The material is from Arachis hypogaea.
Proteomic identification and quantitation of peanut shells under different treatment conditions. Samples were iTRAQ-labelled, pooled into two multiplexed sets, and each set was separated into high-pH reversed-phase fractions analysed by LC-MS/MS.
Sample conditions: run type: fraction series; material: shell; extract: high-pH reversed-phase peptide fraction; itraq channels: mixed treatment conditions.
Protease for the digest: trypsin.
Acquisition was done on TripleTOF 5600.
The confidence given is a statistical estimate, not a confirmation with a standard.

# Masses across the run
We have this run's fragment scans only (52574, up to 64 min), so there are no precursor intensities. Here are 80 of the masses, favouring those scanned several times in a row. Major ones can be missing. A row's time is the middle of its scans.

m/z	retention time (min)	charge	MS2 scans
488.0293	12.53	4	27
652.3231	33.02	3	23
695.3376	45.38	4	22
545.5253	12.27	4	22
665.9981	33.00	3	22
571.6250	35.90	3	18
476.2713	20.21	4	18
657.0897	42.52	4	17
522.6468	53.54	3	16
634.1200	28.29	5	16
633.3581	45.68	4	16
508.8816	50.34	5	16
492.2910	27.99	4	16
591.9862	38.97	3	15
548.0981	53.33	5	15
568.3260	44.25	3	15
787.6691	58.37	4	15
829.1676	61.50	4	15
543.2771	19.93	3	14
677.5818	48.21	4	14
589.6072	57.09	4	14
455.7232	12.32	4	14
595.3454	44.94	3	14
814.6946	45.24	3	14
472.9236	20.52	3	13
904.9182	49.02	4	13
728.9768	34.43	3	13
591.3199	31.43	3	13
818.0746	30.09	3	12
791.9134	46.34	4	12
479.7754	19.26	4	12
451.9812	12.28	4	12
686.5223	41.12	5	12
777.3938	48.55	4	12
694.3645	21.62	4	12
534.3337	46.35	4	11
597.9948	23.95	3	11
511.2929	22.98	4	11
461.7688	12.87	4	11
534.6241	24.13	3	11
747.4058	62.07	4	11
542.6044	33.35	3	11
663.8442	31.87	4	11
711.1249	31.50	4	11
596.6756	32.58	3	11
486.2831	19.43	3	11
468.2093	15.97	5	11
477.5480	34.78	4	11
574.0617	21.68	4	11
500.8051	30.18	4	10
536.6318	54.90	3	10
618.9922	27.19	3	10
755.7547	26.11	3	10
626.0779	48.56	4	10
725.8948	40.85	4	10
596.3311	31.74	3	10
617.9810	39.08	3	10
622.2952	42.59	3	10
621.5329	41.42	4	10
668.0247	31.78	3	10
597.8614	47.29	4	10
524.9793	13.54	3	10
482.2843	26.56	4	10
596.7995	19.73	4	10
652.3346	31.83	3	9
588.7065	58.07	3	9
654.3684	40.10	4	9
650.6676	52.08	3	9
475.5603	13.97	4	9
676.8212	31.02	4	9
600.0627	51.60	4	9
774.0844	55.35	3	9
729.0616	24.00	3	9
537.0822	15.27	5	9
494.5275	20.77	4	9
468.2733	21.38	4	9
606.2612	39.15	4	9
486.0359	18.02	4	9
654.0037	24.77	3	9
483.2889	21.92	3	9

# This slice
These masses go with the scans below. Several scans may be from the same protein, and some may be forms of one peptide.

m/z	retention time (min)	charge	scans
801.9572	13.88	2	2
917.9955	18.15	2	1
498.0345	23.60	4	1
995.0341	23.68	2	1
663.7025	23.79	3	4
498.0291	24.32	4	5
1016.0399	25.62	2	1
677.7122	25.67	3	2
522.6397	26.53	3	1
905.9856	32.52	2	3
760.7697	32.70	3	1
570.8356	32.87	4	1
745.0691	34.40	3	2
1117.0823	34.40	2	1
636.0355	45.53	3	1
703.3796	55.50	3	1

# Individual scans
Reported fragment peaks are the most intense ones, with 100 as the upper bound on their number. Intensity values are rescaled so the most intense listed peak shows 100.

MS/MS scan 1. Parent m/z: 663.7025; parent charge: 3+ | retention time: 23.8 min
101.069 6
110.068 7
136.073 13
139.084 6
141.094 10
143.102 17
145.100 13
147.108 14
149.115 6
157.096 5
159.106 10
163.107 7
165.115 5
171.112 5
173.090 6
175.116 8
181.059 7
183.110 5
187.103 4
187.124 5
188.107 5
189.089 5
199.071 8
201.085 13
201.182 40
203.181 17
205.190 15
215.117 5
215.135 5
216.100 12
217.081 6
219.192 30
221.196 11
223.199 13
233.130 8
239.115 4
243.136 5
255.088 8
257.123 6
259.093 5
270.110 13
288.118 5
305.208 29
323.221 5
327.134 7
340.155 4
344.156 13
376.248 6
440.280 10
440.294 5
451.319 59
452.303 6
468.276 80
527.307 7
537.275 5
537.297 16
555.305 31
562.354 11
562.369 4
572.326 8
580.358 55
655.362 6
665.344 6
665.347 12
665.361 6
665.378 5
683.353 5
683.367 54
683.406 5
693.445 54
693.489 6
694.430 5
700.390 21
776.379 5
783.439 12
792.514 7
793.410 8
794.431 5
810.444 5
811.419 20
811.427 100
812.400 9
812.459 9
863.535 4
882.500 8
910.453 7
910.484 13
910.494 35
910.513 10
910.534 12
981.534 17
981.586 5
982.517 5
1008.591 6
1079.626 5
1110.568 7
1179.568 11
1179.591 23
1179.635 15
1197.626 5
Labelled peaks: 451.319 is y1 +K(+304.21), 580.358 is y2 +E, 693.445 is y3 +L, 792.514 is y4 +V, 440.280 is y5 2+ +S, 1008.591 is y6 +E, 1079.626 is y7 +A, 468.276 is b1 +(+304.21)-Y, 555.305 is b2 +S, 683.367 is b3 +Q, 811.427 is b4 +Q, 910.494 is b5 +V, 981.534 is b6 +A, 1110.568 is b7 +E, 562.354 is y2-H2O, 537.297 is b2-H2O, 665.361 is b3-H2O, 793.410 is b4-H2O, 1179.591 is b8-H2O, 527.307 is a2, 882.500 is a5, 171.112 is int(VA), 189.089 is int(ES-CO), 199.071 is int(ES-H2O), 201.085 is int(AE), 216.100 is int(SQ), 217.081 is int(ES), 243.136 is int(LE), 257.123 is int(QQ), 270.110 is int(AES-H2O), 288.118 is int(AES), 344.156 is int(SQQ), 101.069 is imm Q, 136.073 is imm Y
Putative IDs:
#1 (+304.21)-YSQQVAESVLEK(+304.21), 0.99
Protein: UspA domain-containing protein (Ahy_A09g044815, A0A445BKW2)

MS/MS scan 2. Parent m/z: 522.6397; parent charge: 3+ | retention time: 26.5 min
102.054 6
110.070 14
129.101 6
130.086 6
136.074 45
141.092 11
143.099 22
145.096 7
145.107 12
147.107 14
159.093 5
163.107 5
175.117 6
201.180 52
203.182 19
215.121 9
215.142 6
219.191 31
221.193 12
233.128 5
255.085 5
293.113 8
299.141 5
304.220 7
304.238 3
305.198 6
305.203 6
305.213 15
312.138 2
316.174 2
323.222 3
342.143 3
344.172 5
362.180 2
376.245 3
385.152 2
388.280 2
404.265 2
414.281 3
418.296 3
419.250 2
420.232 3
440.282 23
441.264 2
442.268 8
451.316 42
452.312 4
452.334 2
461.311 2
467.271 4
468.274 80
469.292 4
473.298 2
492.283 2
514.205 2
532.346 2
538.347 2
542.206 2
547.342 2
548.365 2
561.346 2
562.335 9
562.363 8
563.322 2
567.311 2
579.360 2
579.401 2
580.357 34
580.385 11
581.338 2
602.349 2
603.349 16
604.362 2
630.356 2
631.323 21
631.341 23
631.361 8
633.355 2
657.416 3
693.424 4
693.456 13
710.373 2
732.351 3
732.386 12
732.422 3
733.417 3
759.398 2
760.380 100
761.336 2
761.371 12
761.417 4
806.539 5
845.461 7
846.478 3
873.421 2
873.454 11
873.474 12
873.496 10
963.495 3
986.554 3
Labelled peaks: 451.316 is y1 +K(+304.21), 580.357 is y2 +E, 693.456 is y3 +L, 806.539 is y4 +I, 468.274 is b1 +(+304.21)-Y, 631.341 is b2 +Y, 760.380 is b3 +E, 873.474 is b4 +I, 986.554 is b5 +L, 440.282 is a1, 603.349 is a2, 732.386 is a3, 293.113 is int(YE), 102.054 is imm E, 136.074 is imm Y, 305.213 is tag ion
Putative IDs:
#1 (+304.21)-YYEILEK(+304.21), 0.99
Protein: RNA helicase (Ahy_B07g086463, A0A444YA51)

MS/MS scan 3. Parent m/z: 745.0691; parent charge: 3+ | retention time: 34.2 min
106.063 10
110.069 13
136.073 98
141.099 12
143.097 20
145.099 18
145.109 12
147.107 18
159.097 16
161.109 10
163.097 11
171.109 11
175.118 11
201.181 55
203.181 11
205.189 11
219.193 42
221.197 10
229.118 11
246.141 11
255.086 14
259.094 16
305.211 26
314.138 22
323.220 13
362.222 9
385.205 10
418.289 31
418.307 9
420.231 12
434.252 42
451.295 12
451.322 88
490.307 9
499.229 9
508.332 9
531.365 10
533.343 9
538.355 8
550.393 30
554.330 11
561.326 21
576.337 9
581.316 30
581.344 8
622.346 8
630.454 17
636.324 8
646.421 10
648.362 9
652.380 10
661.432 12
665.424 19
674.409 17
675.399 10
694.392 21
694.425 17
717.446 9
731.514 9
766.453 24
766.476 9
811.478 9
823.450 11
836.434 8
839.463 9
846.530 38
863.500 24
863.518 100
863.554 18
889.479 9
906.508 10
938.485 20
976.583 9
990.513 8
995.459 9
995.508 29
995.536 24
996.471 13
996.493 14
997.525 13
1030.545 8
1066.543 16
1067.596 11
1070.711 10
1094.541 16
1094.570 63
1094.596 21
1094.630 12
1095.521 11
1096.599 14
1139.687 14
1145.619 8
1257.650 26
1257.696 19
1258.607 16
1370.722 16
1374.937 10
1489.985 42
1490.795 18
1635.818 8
Labelled peaks: 451.322 is y1 +K(+304.21), 550.393 is y2 +V, 665.424 is y3 +D, 766.453 is y4 +T, 863.518 is y5 +P, 976.583 is y6 +I, 1139.687 is y7 +Y, 434.252 is b1 +(+304.21)-E, 581.316 is b2 +F, 694.425 is b3 +L, 823.450 is b4 +E, 938.485 is b5 +D, 995.508 is b6 +G, 1094.570 is b7 +V, 1257.650 is b8 +Y, 1370.722 is b9 +I, 561.326 is y7-H2O 2+, 314.138 is int(PTD), 136.073 is imm Y
Putative IDs:
#1 (+304.21)-EFLEDGVYIPTDVK(+304.21), 0.99
Protein: PHP (Ahy_B05g078675, A0A444Z7P5)

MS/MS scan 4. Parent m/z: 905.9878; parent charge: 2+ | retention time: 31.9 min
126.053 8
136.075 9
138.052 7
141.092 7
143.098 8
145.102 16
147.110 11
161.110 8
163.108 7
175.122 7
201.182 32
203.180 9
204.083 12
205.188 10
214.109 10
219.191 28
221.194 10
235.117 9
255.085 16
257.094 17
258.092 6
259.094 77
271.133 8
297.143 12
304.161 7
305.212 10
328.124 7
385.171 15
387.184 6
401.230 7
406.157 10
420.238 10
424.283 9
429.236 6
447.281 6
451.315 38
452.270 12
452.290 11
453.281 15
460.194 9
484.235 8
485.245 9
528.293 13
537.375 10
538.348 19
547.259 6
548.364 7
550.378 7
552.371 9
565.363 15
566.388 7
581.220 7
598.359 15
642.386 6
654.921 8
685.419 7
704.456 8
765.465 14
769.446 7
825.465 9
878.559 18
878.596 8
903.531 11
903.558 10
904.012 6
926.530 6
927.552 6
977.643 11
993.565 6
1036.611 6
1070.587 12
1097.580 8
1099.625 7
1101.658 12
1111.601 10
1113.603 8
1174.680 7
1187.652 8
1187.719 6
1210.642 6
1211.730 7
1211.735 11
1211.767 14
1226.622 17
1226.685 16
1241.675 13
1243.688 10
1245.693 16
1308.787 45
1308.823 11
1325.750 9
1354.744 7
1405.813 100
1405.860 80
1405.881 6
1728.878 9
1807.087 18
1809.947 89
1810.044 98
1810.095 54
Labelled peaks: none
Putative IDs: unidentified

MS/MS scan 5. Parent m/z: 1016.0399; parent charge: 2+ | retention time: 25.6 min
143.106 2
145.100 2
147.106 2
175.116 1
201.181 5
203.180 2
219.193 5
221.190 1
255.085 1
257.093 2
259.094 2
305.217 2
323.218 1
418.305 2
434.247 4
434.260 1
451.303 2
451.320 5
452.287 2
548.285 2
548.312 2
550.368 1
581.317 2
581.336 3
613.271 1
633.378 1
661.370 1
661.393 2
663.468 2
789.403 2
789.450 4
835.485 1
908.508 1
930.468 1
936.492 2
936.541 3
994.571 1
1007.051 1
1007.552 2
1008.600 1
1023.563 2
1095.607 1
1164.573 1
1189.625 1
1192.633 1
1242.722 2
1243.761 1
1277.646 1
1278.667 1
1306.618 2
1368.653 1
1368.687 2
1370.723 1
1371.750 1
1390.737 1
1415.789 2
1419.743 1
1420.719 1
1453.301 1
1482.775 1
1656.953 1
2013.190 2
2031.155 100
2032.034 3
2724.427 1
Labelled peaks: 451.320 is y1 +K(+304.21), 663.468 is y3 +LV, 1008.600 is y6 +TED, 1095.607 is y7 +S, 548.312 is y7 2+, 1370.723 is y9 +QF, 434.260 is b1 +(+304.21)-E, 661.393 is b3 +NL, 789.450 is b4 +Q, 936.492 is b5 +F, 1368.653 is b9, 633.378 is a3, 908.508 is a5, 1007.051 is parent-H2O 2+, 1007.552 is parent-NH3 2+
Putative IDs:
#1 (+304.21)-ENLQFSTEDLVK(+304.21), 0.90
Protein: peptidylprolyl isomerase (Ahy_B07g088718, A0A444YFA4)

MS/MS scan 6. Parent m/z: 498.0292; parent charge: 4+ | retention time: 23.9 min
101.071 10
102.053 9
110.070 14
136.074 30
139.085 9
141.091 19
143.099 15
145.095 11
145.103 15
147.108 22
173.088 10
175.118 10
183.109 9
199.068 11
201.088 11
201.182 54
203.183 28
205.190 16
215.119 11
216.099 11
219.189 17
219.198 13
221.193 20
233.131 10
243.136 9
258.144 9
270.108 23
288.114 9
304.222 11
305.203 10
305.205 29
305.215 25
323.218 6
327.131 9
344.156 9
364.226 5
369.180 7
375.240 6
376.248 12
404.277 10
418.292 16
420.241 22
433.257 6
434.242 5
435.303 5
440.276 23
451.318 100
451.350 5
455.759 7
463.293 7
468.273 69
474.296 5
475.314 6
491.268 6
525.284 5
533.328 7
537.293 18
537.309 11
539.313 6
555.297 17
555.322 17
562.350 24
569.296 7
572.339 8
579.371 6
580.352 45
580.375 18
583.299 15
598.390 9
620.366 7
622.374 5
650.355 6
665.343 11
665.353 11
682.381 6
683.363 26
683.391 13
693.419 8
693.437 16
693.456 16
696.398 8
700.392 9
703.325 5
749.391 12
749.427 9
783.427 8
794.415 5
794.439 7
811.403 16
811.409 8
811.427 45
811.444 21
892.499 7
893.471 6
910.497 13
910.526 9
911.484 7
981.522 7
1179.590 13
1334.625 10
Same neutral mass as scan 1, at another charge and at about the same time. The peaks in common include that scan's b3, b4, b5, b6, y1, y2, y3 and y5 2+.
Labelled peaks: 451.318 is y1 +K(+304.21), 580.352 is y2 +E, 693.437 is y3 +L, 440.276 is y5 2+ +SV, 468.273 is b1 +(+304.21)-Y, 555.297 is b2 +S, 683.363 is b3 +Q, 811.427 is b4 +Q, 910.497 is b5 +V, 981.522 is b6 +A, 562.350 is y2-H2O, 537.293 is b2-H2O, 665.353 is b3-H2O, 892.499 is b5-H2O, 893.471 is b5-NH3, 1179.590 is b8-H2O, 783.427 is a4, 344.156 is int(SQQ), 101.071 is imm Q, 102.053 is imm E, 136.074 is imm Y
Putative IDs:
#1 (+304.21)-YSQQVAESVLEK(+304.21), 0.99
Protein: UspA domain-containing protein (Ahy_A09g044815, A0A445BKW2)

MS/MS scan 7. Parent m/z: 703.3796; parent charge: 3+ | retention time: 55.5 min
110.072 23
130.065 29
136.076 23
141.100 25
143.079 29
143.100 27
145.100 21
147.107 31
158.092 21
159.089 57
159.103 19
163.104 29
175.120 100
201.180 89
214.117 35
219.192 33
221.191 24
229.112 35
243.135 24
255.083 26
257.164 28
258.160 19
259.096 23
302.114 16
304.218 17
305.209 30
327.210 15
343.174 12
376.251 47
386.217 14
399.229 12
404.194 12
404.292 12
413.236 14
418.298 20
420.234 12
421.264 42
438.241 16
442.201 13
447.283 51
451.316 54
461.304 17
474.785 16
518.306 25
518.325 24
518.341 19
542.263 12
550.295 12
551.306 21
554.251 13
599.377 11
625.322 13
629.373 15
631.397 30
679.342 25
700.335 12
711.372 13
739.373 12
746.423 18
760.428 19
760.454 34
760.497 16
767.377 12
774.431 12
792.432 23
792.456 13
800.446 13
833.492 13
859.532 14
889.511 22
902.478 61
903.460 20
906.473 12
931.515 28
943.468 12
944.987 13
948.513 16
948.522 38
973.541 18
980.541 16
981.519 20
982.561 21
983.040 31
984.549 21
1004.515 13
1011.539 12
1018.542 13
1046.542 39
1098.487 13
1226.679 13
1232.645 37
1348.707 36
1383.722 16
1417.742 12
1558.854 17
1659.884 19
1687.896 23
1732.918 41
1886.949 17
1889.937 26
Labelled peaks: 175.120 is y1 +R, 550.295 is y4 +EFV, 679.342 is y5 +E, 792.432 is y6 +L, 948.522 is y7 +R, 625.322 is y9 2+ +WD, 1348.707 is y10 +V, 739.373 is y11 2+ +E, 1732.918 is y14 +AAL, 376.251 is b1 +(+304.21)-A, 447.283 is b2 +A, 518.325 is b3 +A, 760.454 is b5 +LE, 859.532 is b6 +V, 1558.854 is b11, 1687.896 is b12 +E, 158.092 is y1-NH3, 257.164 is y2-NH3, 931.515 is y7-NH3, 1046.542 is y8-NH3, 159.089 is imm W
Putative IDs:
#1 (+304.21)-AAALEVWDRLEEFVR, 0.99
Protein: PHP (Ahy_B05g078675, A0A444Z7P5)

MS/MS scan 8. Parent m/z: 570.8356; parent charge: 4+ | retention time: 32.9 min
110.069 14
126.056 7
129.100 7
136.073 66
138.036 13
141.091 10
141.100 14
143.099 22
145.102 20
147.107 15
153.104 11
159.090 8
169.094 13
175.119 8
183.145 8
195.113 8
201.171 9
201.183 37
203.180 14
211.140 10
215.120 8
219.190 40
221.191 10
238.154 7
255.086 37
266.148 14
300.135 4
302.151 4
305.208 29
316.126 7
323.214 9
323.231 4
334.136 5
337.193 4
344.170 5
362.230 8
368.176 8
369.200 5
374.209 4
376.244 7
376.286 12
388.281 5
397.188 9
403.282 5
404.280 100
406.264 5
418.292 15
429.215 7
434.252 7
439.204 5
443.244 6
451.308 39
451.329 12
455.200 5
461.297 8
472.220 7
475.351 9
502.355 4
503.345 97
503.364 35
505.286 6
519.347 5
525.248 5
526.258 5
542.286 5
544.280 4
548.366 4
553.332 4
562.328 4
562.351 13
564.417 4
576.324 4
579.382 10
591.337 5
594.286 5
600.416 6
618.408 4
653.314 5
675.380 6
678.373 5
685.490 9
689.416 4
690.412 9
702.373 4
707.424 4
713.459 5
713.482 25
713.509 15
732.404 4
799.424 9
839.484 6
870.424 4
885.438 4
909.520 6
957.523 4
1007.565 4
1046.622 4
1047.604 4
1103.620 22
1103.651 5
Labelled peaks: 579.382 is y2 +QK(+304.21), 707.424 is y3 +Q, 909.520 is y5 +AM, 1103.620 is y7 +PP, 404.280 is b1 +(+304.21)-V, 503.345 is b2 +V, 713.482 is b4 +PL, 562.351 is y2-NH3, 690.412 is y3-NH3, 1046.622 is b7-H2O, 376.286 is a1, 475.351 is a2, 685.490 is a4, 266.148 is int(PPA), 300.135 is int(PAM), 374.209 is int(PLY), 397.188 is int(PPAM), 525.248 is int(PPAMQ), 136.073 is imm Y
Putative IDs:
#1 (+304.21)-VVPLYSTLPPAMQQK(+304.21), 0.99
Protein: RNA helicase (Ahy_B07g086463, A0A444YA51)

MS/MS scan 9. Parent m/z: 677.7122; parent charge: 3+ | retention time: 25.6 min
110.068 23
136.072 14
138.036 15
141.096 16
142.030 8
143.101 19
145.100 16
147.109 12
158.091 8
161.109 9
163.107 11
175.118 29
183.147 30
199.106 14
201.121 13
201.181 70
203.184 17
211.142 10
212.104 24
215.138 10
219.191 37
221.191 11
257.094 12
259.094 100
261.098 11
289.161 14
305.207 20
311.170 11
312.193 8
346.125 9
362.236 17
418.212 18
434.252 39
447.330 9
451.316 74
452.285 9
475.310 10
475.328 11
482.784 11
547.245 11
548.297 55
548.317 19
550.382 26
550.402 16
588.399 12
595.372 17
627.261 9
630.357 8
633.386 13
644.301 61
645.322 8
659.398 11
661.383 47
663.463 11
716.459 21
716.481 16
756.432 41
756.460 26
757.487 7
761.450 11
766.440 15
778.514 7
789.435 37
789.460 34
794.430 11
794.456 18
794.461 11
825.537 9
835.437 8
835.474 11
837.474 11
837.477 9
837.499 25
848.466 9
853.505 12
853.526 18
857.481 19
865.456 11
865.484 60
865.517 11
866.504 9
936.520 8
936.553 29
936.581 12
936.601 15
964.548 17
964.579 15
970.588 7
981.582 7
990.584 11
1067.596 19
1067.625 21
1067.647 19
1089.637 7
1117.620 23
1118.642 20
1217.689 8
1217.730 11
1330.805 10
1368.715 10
Same neutral mass as scan 5, in a different charge state and at about the same time. Recurring here: scan 5's b1, b3, b4, y1, y3 and y7 2+.
Labelled peaks: 451.316 is y1 +K(+304.21), 550.382 is y2 +V, 663.463 is y3 +L, 548.317 is y7 2+, 434.252 is b1 +(+304.21)-E, 548.297 is b2 +N, 661.383 is b3 +L, 789.435 is b4 +Q, 936.520 is b5 +F, 990.584 is y6-H2O, 633.386 is a3
Putative IDs:
#1 (+304.21)-ENLQFSTEDLVK(+304.21), 0.99
Protein: peptidylprolyl isomerase (Ahy_B07g088718, A0A444YFA4)

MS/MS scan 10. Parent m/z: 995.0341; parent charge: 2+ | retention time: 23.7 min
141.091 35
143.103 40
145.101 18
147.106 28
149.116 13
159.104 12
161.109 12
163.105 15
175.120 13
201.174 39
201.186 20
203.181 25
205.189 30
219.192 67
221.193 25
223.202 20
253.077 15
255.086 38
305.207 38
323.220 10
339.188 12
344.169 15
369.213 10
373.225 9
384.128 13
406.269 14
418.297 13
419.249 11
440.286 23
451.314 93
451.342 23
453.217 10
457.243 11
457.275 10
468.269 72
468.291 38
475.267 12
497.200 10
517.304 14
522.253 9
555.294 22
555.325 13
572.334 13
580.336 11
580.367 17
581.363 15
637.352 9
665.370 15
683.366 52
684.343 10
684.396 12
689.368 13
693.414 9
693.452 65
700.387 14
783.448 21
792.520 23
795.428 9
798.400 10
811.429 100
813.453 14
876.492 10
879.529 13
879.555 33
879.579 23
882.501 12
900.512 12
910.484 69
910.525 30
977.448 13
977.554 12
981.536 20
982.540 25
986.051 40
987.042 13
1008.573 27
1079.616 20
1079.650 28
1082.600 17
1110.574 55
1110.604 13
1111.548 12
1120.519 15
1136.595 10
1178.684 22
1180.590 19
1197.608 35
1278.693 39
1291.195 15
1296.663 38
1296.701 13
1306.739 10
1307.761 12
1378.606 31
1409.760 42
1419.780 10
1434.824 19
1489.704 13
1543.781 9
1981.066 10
The same neutral mass as scan 1, at another charge and at about the same time. The peaks in common include that scan's b6, b7, y1, y2, y3, y4, y6 and y7.
Labelled peaks: 451.314 is y1 +K(+304.21), 580.367 is y2 +E, 693.452 is y3 +L, 792.520 is y4 +V, 879.555 is y5 +S, 1008.573 is y6 +E, 1079.616 is y7 +A, 1178.684 is y8 +V, 1306.739 is y9 +Q, 1434.824 is y10 +Q, 468.269 is b1 +(+304.21)-Y, 683.366 is b3 +SQ, 811.429 is b4 +Q, 910.484 is b5 +V, 981.536 is b6 +A, 1110.574 is b7 +E, 1197.608 is b8 +S, 1296.663 is b9 +V, 1409.760 is b10 +L, 1180.590 is b8-NH3, 440.286 is a1, 882.501 is a5, 986.051 is parent-H2O 2+, 982.540 is b6 M+1
Putative IDs:
#1 (+304.21)-YSQQVAESVLEK(+304.21), 0.99
Protein: UspA domain-containing protein (Ahy_A09g044815, A0A445BKW2)

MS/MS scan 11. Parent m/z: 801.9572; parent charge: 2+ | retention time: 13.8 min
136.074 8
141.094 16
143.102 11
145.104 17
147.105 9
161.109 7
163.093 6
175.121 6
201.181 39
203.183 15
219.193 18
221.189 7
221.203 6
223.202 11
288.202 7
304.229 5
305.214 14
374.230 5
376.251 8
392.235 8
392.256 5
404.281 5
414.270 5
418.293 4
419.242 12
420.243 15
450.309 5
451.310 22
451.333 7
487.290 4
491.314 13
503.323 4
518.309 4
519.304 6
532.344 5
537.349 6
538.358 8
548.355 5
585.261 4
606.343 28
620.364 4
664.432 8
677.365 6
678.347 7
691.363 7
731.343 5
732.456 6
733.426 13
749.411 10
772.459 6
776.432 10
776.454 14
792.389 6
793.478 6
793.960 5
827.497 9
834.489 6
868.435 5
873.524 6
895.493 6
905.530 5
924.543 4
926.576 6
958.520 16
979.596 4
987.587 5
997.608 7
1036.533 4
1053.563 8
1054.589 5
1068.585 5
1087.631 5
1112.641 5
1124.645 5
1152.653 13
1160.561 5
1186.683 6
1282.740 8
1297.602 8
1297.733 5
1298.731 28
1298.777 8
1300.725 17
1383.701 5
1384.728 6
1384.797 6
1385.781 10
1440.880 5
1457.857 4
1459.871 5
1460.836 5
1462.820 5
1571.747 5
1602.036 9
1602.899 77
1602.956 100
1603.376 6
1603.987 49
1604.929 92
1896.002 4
Labelled peaks: 451.310 is y1 +K(+304.21), 664.432 is y3 +NV, 827.497 is y4 +Y, 926.576 is y5 +V, 997.608 is y6 +A, 1112.641 is y7 +D, 491.314 is b2 +(+304.21)-SV, 606.343 is b3 +D, 677.365 is b4 +A, 776.454 is b5 +V, 1053.563 is b7 +YN, 1036.533 is b7-NH3, 136.074 is imm Y, 305.214 is tag ion
Putative IDs:
#1 (+304.21)-SVDAVYNVK(+304.21), 0.90
Protein: Subtilisin-like protease SBT1.4 (Ahy_A09g045403, A0A445BMB0)

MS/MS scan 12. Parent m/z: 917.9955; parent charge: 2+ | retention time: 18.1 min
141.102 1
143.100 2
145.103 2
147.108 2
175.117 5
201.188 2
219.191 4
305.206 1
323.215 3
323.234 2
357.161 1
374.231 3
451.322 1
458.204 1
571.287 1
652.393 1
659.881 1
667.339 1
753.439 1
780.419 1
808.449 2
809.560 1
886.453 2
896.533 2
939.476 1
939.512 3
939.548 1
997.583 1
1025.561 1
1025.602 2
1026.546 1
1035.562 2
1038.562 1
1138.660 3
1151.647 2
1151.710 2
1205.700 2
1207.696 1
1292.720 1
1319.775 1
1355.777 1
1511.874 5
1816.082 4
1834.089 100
Labelled peaks: 451.322 is y1 +K(+304.21), 652.393 is y4 +GSG, 753.439 is y5 +T, 939.512 is y7 +GE, 1038.562 is y8 +V, 1151.647 is y9 +L, 357.161 is b3 +NNQ, 458.204 is b4 +T, 571.287 is b5 +L, 896.533 is b8 +ILV, 667.339 is b6-NH3, 780.419 is b7-NH3
Putative IDs:
#1 NNQTLILVGETGSGK(+304.21), 0.90
Protein: RNA helicase (Ahy_B07g086463, A0A444YA51)

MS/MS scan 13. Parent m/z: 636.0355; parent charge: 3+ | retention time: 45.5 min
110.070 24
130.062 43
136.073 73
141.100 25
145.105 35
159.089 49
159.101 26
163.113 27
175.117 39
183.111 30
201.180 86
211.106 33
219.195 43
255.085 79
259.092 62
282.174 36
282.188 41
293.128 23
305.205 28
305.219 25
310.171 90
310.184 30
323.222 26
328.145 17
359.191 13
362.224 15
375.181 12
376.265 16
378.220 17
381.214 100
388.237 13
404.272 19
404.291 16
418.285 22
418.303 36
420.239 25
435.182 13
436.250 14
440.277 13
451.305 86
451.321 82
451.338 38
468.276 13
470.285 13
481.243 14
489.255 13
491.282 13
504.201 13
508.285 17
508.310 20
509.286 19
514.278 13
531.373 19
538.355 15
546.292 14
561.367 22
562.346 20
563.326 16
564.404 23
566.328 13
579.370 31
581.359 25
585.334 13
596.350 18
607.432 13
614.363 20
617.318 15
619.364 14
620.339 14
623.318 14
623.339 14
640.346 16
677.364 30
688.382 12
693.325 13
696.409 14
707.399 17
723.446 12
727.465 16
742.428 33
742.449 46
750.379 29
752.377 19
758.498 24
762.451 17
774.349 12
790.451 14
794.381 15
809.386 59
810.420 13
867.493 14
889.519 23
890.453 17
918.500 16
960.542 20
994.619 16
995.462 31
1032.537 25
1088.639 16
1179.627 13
Labelled peaks: 451.321 is y1 +K(+304.21), 727.465 is y3 +LY, 491.282 is b1 +(+304.21)-W, 620.339 is b2 +E, 677.364 is b3 +G, 790.451 is b4 +L, 918.500 is b5 +Q, 1032.537 is b6 +N, 1179.627 is b7 +F, 762.451 is a4, 136.073 is imm Y, 159.089 is imm W
Putative IDs:
#1 (+304.21)-WEGLQNFLYK(+304.21), 0.90
Protein: Carboxypeptidase (Ahy_A03g016980, A0A445E4U9)

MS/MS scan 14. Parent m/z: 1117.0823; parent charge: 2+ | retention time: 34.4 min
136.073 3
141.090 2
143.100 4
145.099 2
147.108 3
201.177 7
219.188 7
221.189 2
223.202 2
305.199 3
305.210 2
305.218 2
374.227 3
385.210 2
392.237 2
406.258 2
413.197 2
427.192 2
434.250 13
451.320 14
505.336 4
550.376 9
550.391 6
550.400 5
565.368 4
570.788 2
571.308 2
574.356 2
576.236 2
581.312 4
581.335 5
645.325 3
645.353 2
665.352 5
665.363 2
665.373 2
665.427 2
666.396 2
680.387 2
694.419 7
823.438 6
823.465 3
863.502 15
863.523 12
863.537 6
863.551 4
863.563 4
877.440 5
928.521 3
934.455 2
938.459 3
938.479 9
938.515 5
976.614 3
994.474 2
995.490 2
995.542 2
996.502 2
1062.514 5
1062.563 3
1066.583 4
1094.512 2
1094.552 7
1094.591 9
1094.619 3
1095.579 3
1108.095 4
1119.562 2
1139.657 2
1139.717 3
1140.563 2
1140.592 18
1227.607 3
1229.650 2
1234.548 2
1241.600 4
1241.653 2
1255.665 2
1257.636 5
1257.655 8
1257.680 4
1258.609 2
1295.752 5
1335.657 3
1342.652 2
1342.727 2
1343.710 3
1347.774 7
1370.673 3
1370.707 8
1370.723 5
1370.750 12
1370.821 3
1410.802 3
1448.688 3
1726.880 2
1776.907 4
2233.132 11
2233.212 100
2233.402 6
Same neutral mass as scan 3, in a different charge state and at about the same time. Recurring here: scan 3's b6, b7, b8, b9, y1, y2, y3 and y5.
Labelled peaks: 451.320 is y1 +K(+304.21), 550.391 is y2 +V, 665.427 is y3 +D, 863.523 is y5 +PT, 976.614 is y6 +I, 1139.657 is y7 +Y, 1295.752 is y9 +GV, 1410.802 is y10 +D, 434.250 is b1 +(+304.21)-E, 581.335 is b2 +F, 694.419 is b3 +L, 823.438 is b4 +E, 938.479 is b5 +D, 995.490 is b6 +G, 1094.552 is b7 +V, 1257.636 is b8 +Y, 1370.707 is b9 +I, 406.258 is a1, 1066.583 is a7, 1342.727 is a9, 1108.095 is parent-H2O 2+, 136.073 is imm Y, 996.502 is b6 M+1
Putative IDs:
#1 (+304.21)-EFLEDGVYIPTDVK(+304.21), 0.99
Protein: PHP (Ahy_B05g078675, A0A444Z7P5)

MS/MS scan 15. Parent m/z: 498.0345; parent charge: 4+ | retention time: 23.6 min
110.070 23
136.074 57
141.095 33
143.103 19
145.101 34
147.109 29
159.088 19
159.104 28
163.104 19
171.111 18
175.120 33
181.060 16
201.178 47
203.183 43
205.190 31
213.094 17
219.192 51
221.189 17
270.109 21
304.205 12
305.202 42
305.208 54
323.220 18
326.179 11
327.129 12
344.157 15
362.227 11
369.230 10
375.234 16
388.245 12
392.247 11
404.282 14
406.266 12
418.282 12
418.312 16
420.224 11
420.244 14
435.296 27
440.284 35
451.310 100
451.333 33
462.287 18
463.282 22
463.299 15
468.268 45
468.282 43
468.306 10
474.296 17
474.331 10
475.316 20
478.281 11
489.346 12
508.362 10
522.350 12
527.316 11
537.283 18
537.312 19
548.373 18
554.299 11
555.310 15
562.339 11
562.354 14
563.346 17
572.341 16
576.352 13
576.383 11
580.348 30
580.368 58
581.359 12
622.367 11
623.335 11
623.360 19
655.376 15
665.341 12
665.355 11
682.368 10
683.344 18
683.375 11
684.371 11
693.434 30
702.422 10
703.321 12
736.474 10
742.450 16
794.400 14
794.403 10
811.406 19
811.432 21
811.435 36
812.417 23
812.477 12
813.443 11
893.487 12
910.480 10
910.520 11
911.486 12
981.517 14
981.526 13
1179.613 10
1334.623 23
Same precursor as scan 6 and at about the same time. The peaks in common include that scan's b2, b3, b4, b5, b6, y1, y3 and y5 2+.
Labelled peaks: 451.310 is y1 +K(+304.21), 580.368 is y2 +E, 693.434 is y3 +L, 440.284 is y5 2+ +SV, 468.282 is b1 +(+304.21)-Y, 555.310 is b2 +S, 683.375 is b3 +Q, 811.432 is b4 +Q, 910.480 is b5 +V, 981.526 is b6 +A, 562.354 is y2-H2O, 563.346 is y2-NH3, 388.245 is y4-NH3 2+, 665.355 is b3-H2O, 794.400 is b4-NH3, 893.487 is b5-NH3, 1179.613 is b8-H2O, 527.316 is a2, 655.376 is a3, 344.157 is int(SQQ), 136.074 is imm Y
Putative IDs:
#1 (+304.21)-YSQQVAESVLEK(+304.21), 0.99
Protein: UspA domain-containing protein (Ahy_A09g044815, A0A445BKW2)

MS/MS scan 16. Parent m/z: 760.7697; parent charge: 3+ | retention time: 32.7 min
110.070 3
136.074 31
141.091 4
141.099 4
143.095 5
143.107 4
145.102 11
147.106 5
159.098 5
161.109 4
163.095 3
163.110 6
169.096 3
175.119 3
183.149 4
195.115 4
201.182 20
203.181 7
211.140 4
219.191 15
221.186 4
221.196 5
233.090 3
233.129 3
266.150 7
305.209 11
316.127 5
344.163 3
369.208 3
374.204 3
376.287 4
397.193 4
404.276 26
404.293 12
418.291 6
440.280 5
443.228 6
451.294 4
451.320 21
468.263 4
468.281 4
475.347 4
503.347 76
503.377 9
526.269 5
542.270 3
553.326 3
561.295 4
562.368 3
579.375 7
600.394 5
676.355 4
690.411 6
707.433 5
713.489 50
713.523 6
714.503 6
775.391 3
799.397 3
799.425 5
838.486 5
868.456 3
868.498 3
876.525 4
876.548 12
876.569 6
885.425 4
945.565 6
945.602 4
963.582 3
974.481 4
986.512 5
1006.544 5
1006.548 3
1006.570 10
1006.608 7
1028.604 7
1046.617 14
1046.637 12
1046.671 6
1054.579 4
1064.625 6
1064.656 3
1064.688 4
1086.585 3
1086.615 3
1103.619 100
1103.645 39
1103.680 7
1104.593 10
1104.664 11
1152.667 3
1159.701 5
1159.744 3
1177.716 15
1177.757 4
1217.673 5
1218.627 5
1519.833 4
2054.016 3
Same neutral mass as scan 8, in a different charge state and at about the same time. Recurring here: that scan's b1, b2, b4, y2, y3 and y7.
Labelled peaks: 451.320 is y1 +K(+304.21), 579.375 is y2 +Q, 707.433 is y3 +Q, 838.486 is y4 +M, 1006.570 is y6 +PA, 1103.619 is y7 +P, 404.276 is b1 +(+304.21)-V, 503.347 is b2 +V, 600.394 is b3 +P, 713.489 is b4 +L, 876.548 is b5 +Y, 963.582 is b6 +S, 1064.625 is b7 +T, 1177.716 is b8 +L, 690.411 is y3-NH3, 1086.585 is y7-NH3, 945.565 is b6-H2O, 1046.617 is b7-H2O, 1159.701 is b8-H2O, 376.287 is a1, 475.347 is a2, 169.096 is int(PA), 195.115 is int(PP), 266.150 is int(PPA), 374.204 is int(PLY), 397.193 is int(PPAM), 136.074 is imm Y
Putative IDs:
#1 (+304.21)-VVPLYSTLPPAMQQK(+304.21), 0.99
Protein: RNA helicase (Ahy_B07g086463, A0A444YA51)

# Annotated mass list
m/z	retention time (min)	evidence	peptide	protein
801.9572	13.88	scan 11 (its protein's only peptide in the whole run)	(+304.21)-SVDAVYNVK(+304.21)	Subtilisin-like protease SBT1.4 (A0A445BMB0) (rests on one peptide)
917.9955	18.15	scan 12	NNQTLILVGETGSGK(+304.21)	RNA helicase (A0A444YA51)
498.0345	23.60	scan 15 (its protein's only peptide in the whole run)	(+304.21)-YSQQVAESVLEK(+304.21)	UspA domain-containing protein (A0A445BKW2) (rests on one peptide)
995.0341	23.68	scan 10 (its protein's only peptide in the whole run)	(+304.21)-YSQQVAESVLEK(+304.21)	UspA domain-containing protein (A0A445BKW2) (rests on one peptide)
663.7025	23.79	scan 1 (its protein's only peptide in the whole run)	(+304.21)-YSQQVAESVLEK(+304.21)	UspA domain-containing protein (A0A445BKW2) (rests on one peptide)
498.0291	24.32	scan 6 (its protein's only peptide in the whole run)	(+304.21)-YSQQVAESVLEK(+304.21)	UspA domain-containing protein (A0A445BKW2) (rests on one peptide)
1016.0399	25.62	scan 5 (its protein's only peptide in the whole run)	(+304.21)-ENLQFSTEDLVK(+304.21)	peptidylprolyl isomerase (A0A444YFA4) (rests on one peptide)
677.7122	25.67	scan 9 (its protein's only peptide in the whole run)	(+304.21)-ENLQFSTEDLVK(+304.21)	peptidylprolyl isomerase (A0A444YFA4) (rests on one peptide)
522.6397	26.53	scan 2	(+304.21)-YYEILEK(+304.21)	RNA helicase (A0A444YA51)
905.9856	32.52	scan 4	unlabelled	-
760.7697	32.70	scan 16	(+304.21)-VVPLYSTLPPAMQQK(+304.21)	RNA helicase (A0A444YA51)
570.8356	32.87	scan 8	(+304.21)-VVPLYSTLPPAMQQK(+304.21)	RNA helicase (A0A444YA51)
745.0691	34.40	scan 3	(+304.21)-EFLEDGVYIPTDVK(+304.21)	PHP (A0A444Z7P5)
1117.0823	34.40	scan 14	(+304.21)-EFLEDGVYIPTDVK(+304.21)	PHP (A0A444Z7P5)
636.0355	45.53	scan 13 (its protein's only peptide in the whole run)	(+304.21)-WEGLQNFLYK(+304.21)	Carboxypeptidase (A0A445E4U9) (rests on one peptide)
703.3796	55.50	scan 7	(+304.21)-AAALEVWDRLEEFVR	PHP (A0A444Z7P5)

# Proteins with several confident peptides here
- Scans 2, 8, 12 and 16: 3 peptides of RNA helicase (Ahy_B07g086463, A0A444YA51). These scans cover residues 51-57, 76-90 and 311-325 of its 775 residues.
- Scans 3, 7 and 14: 2 peptides of PHP (Ahy_B05g078675, A0A444Z7P5). These scans cover residues 274-287 and 396-410 of its 420 residues.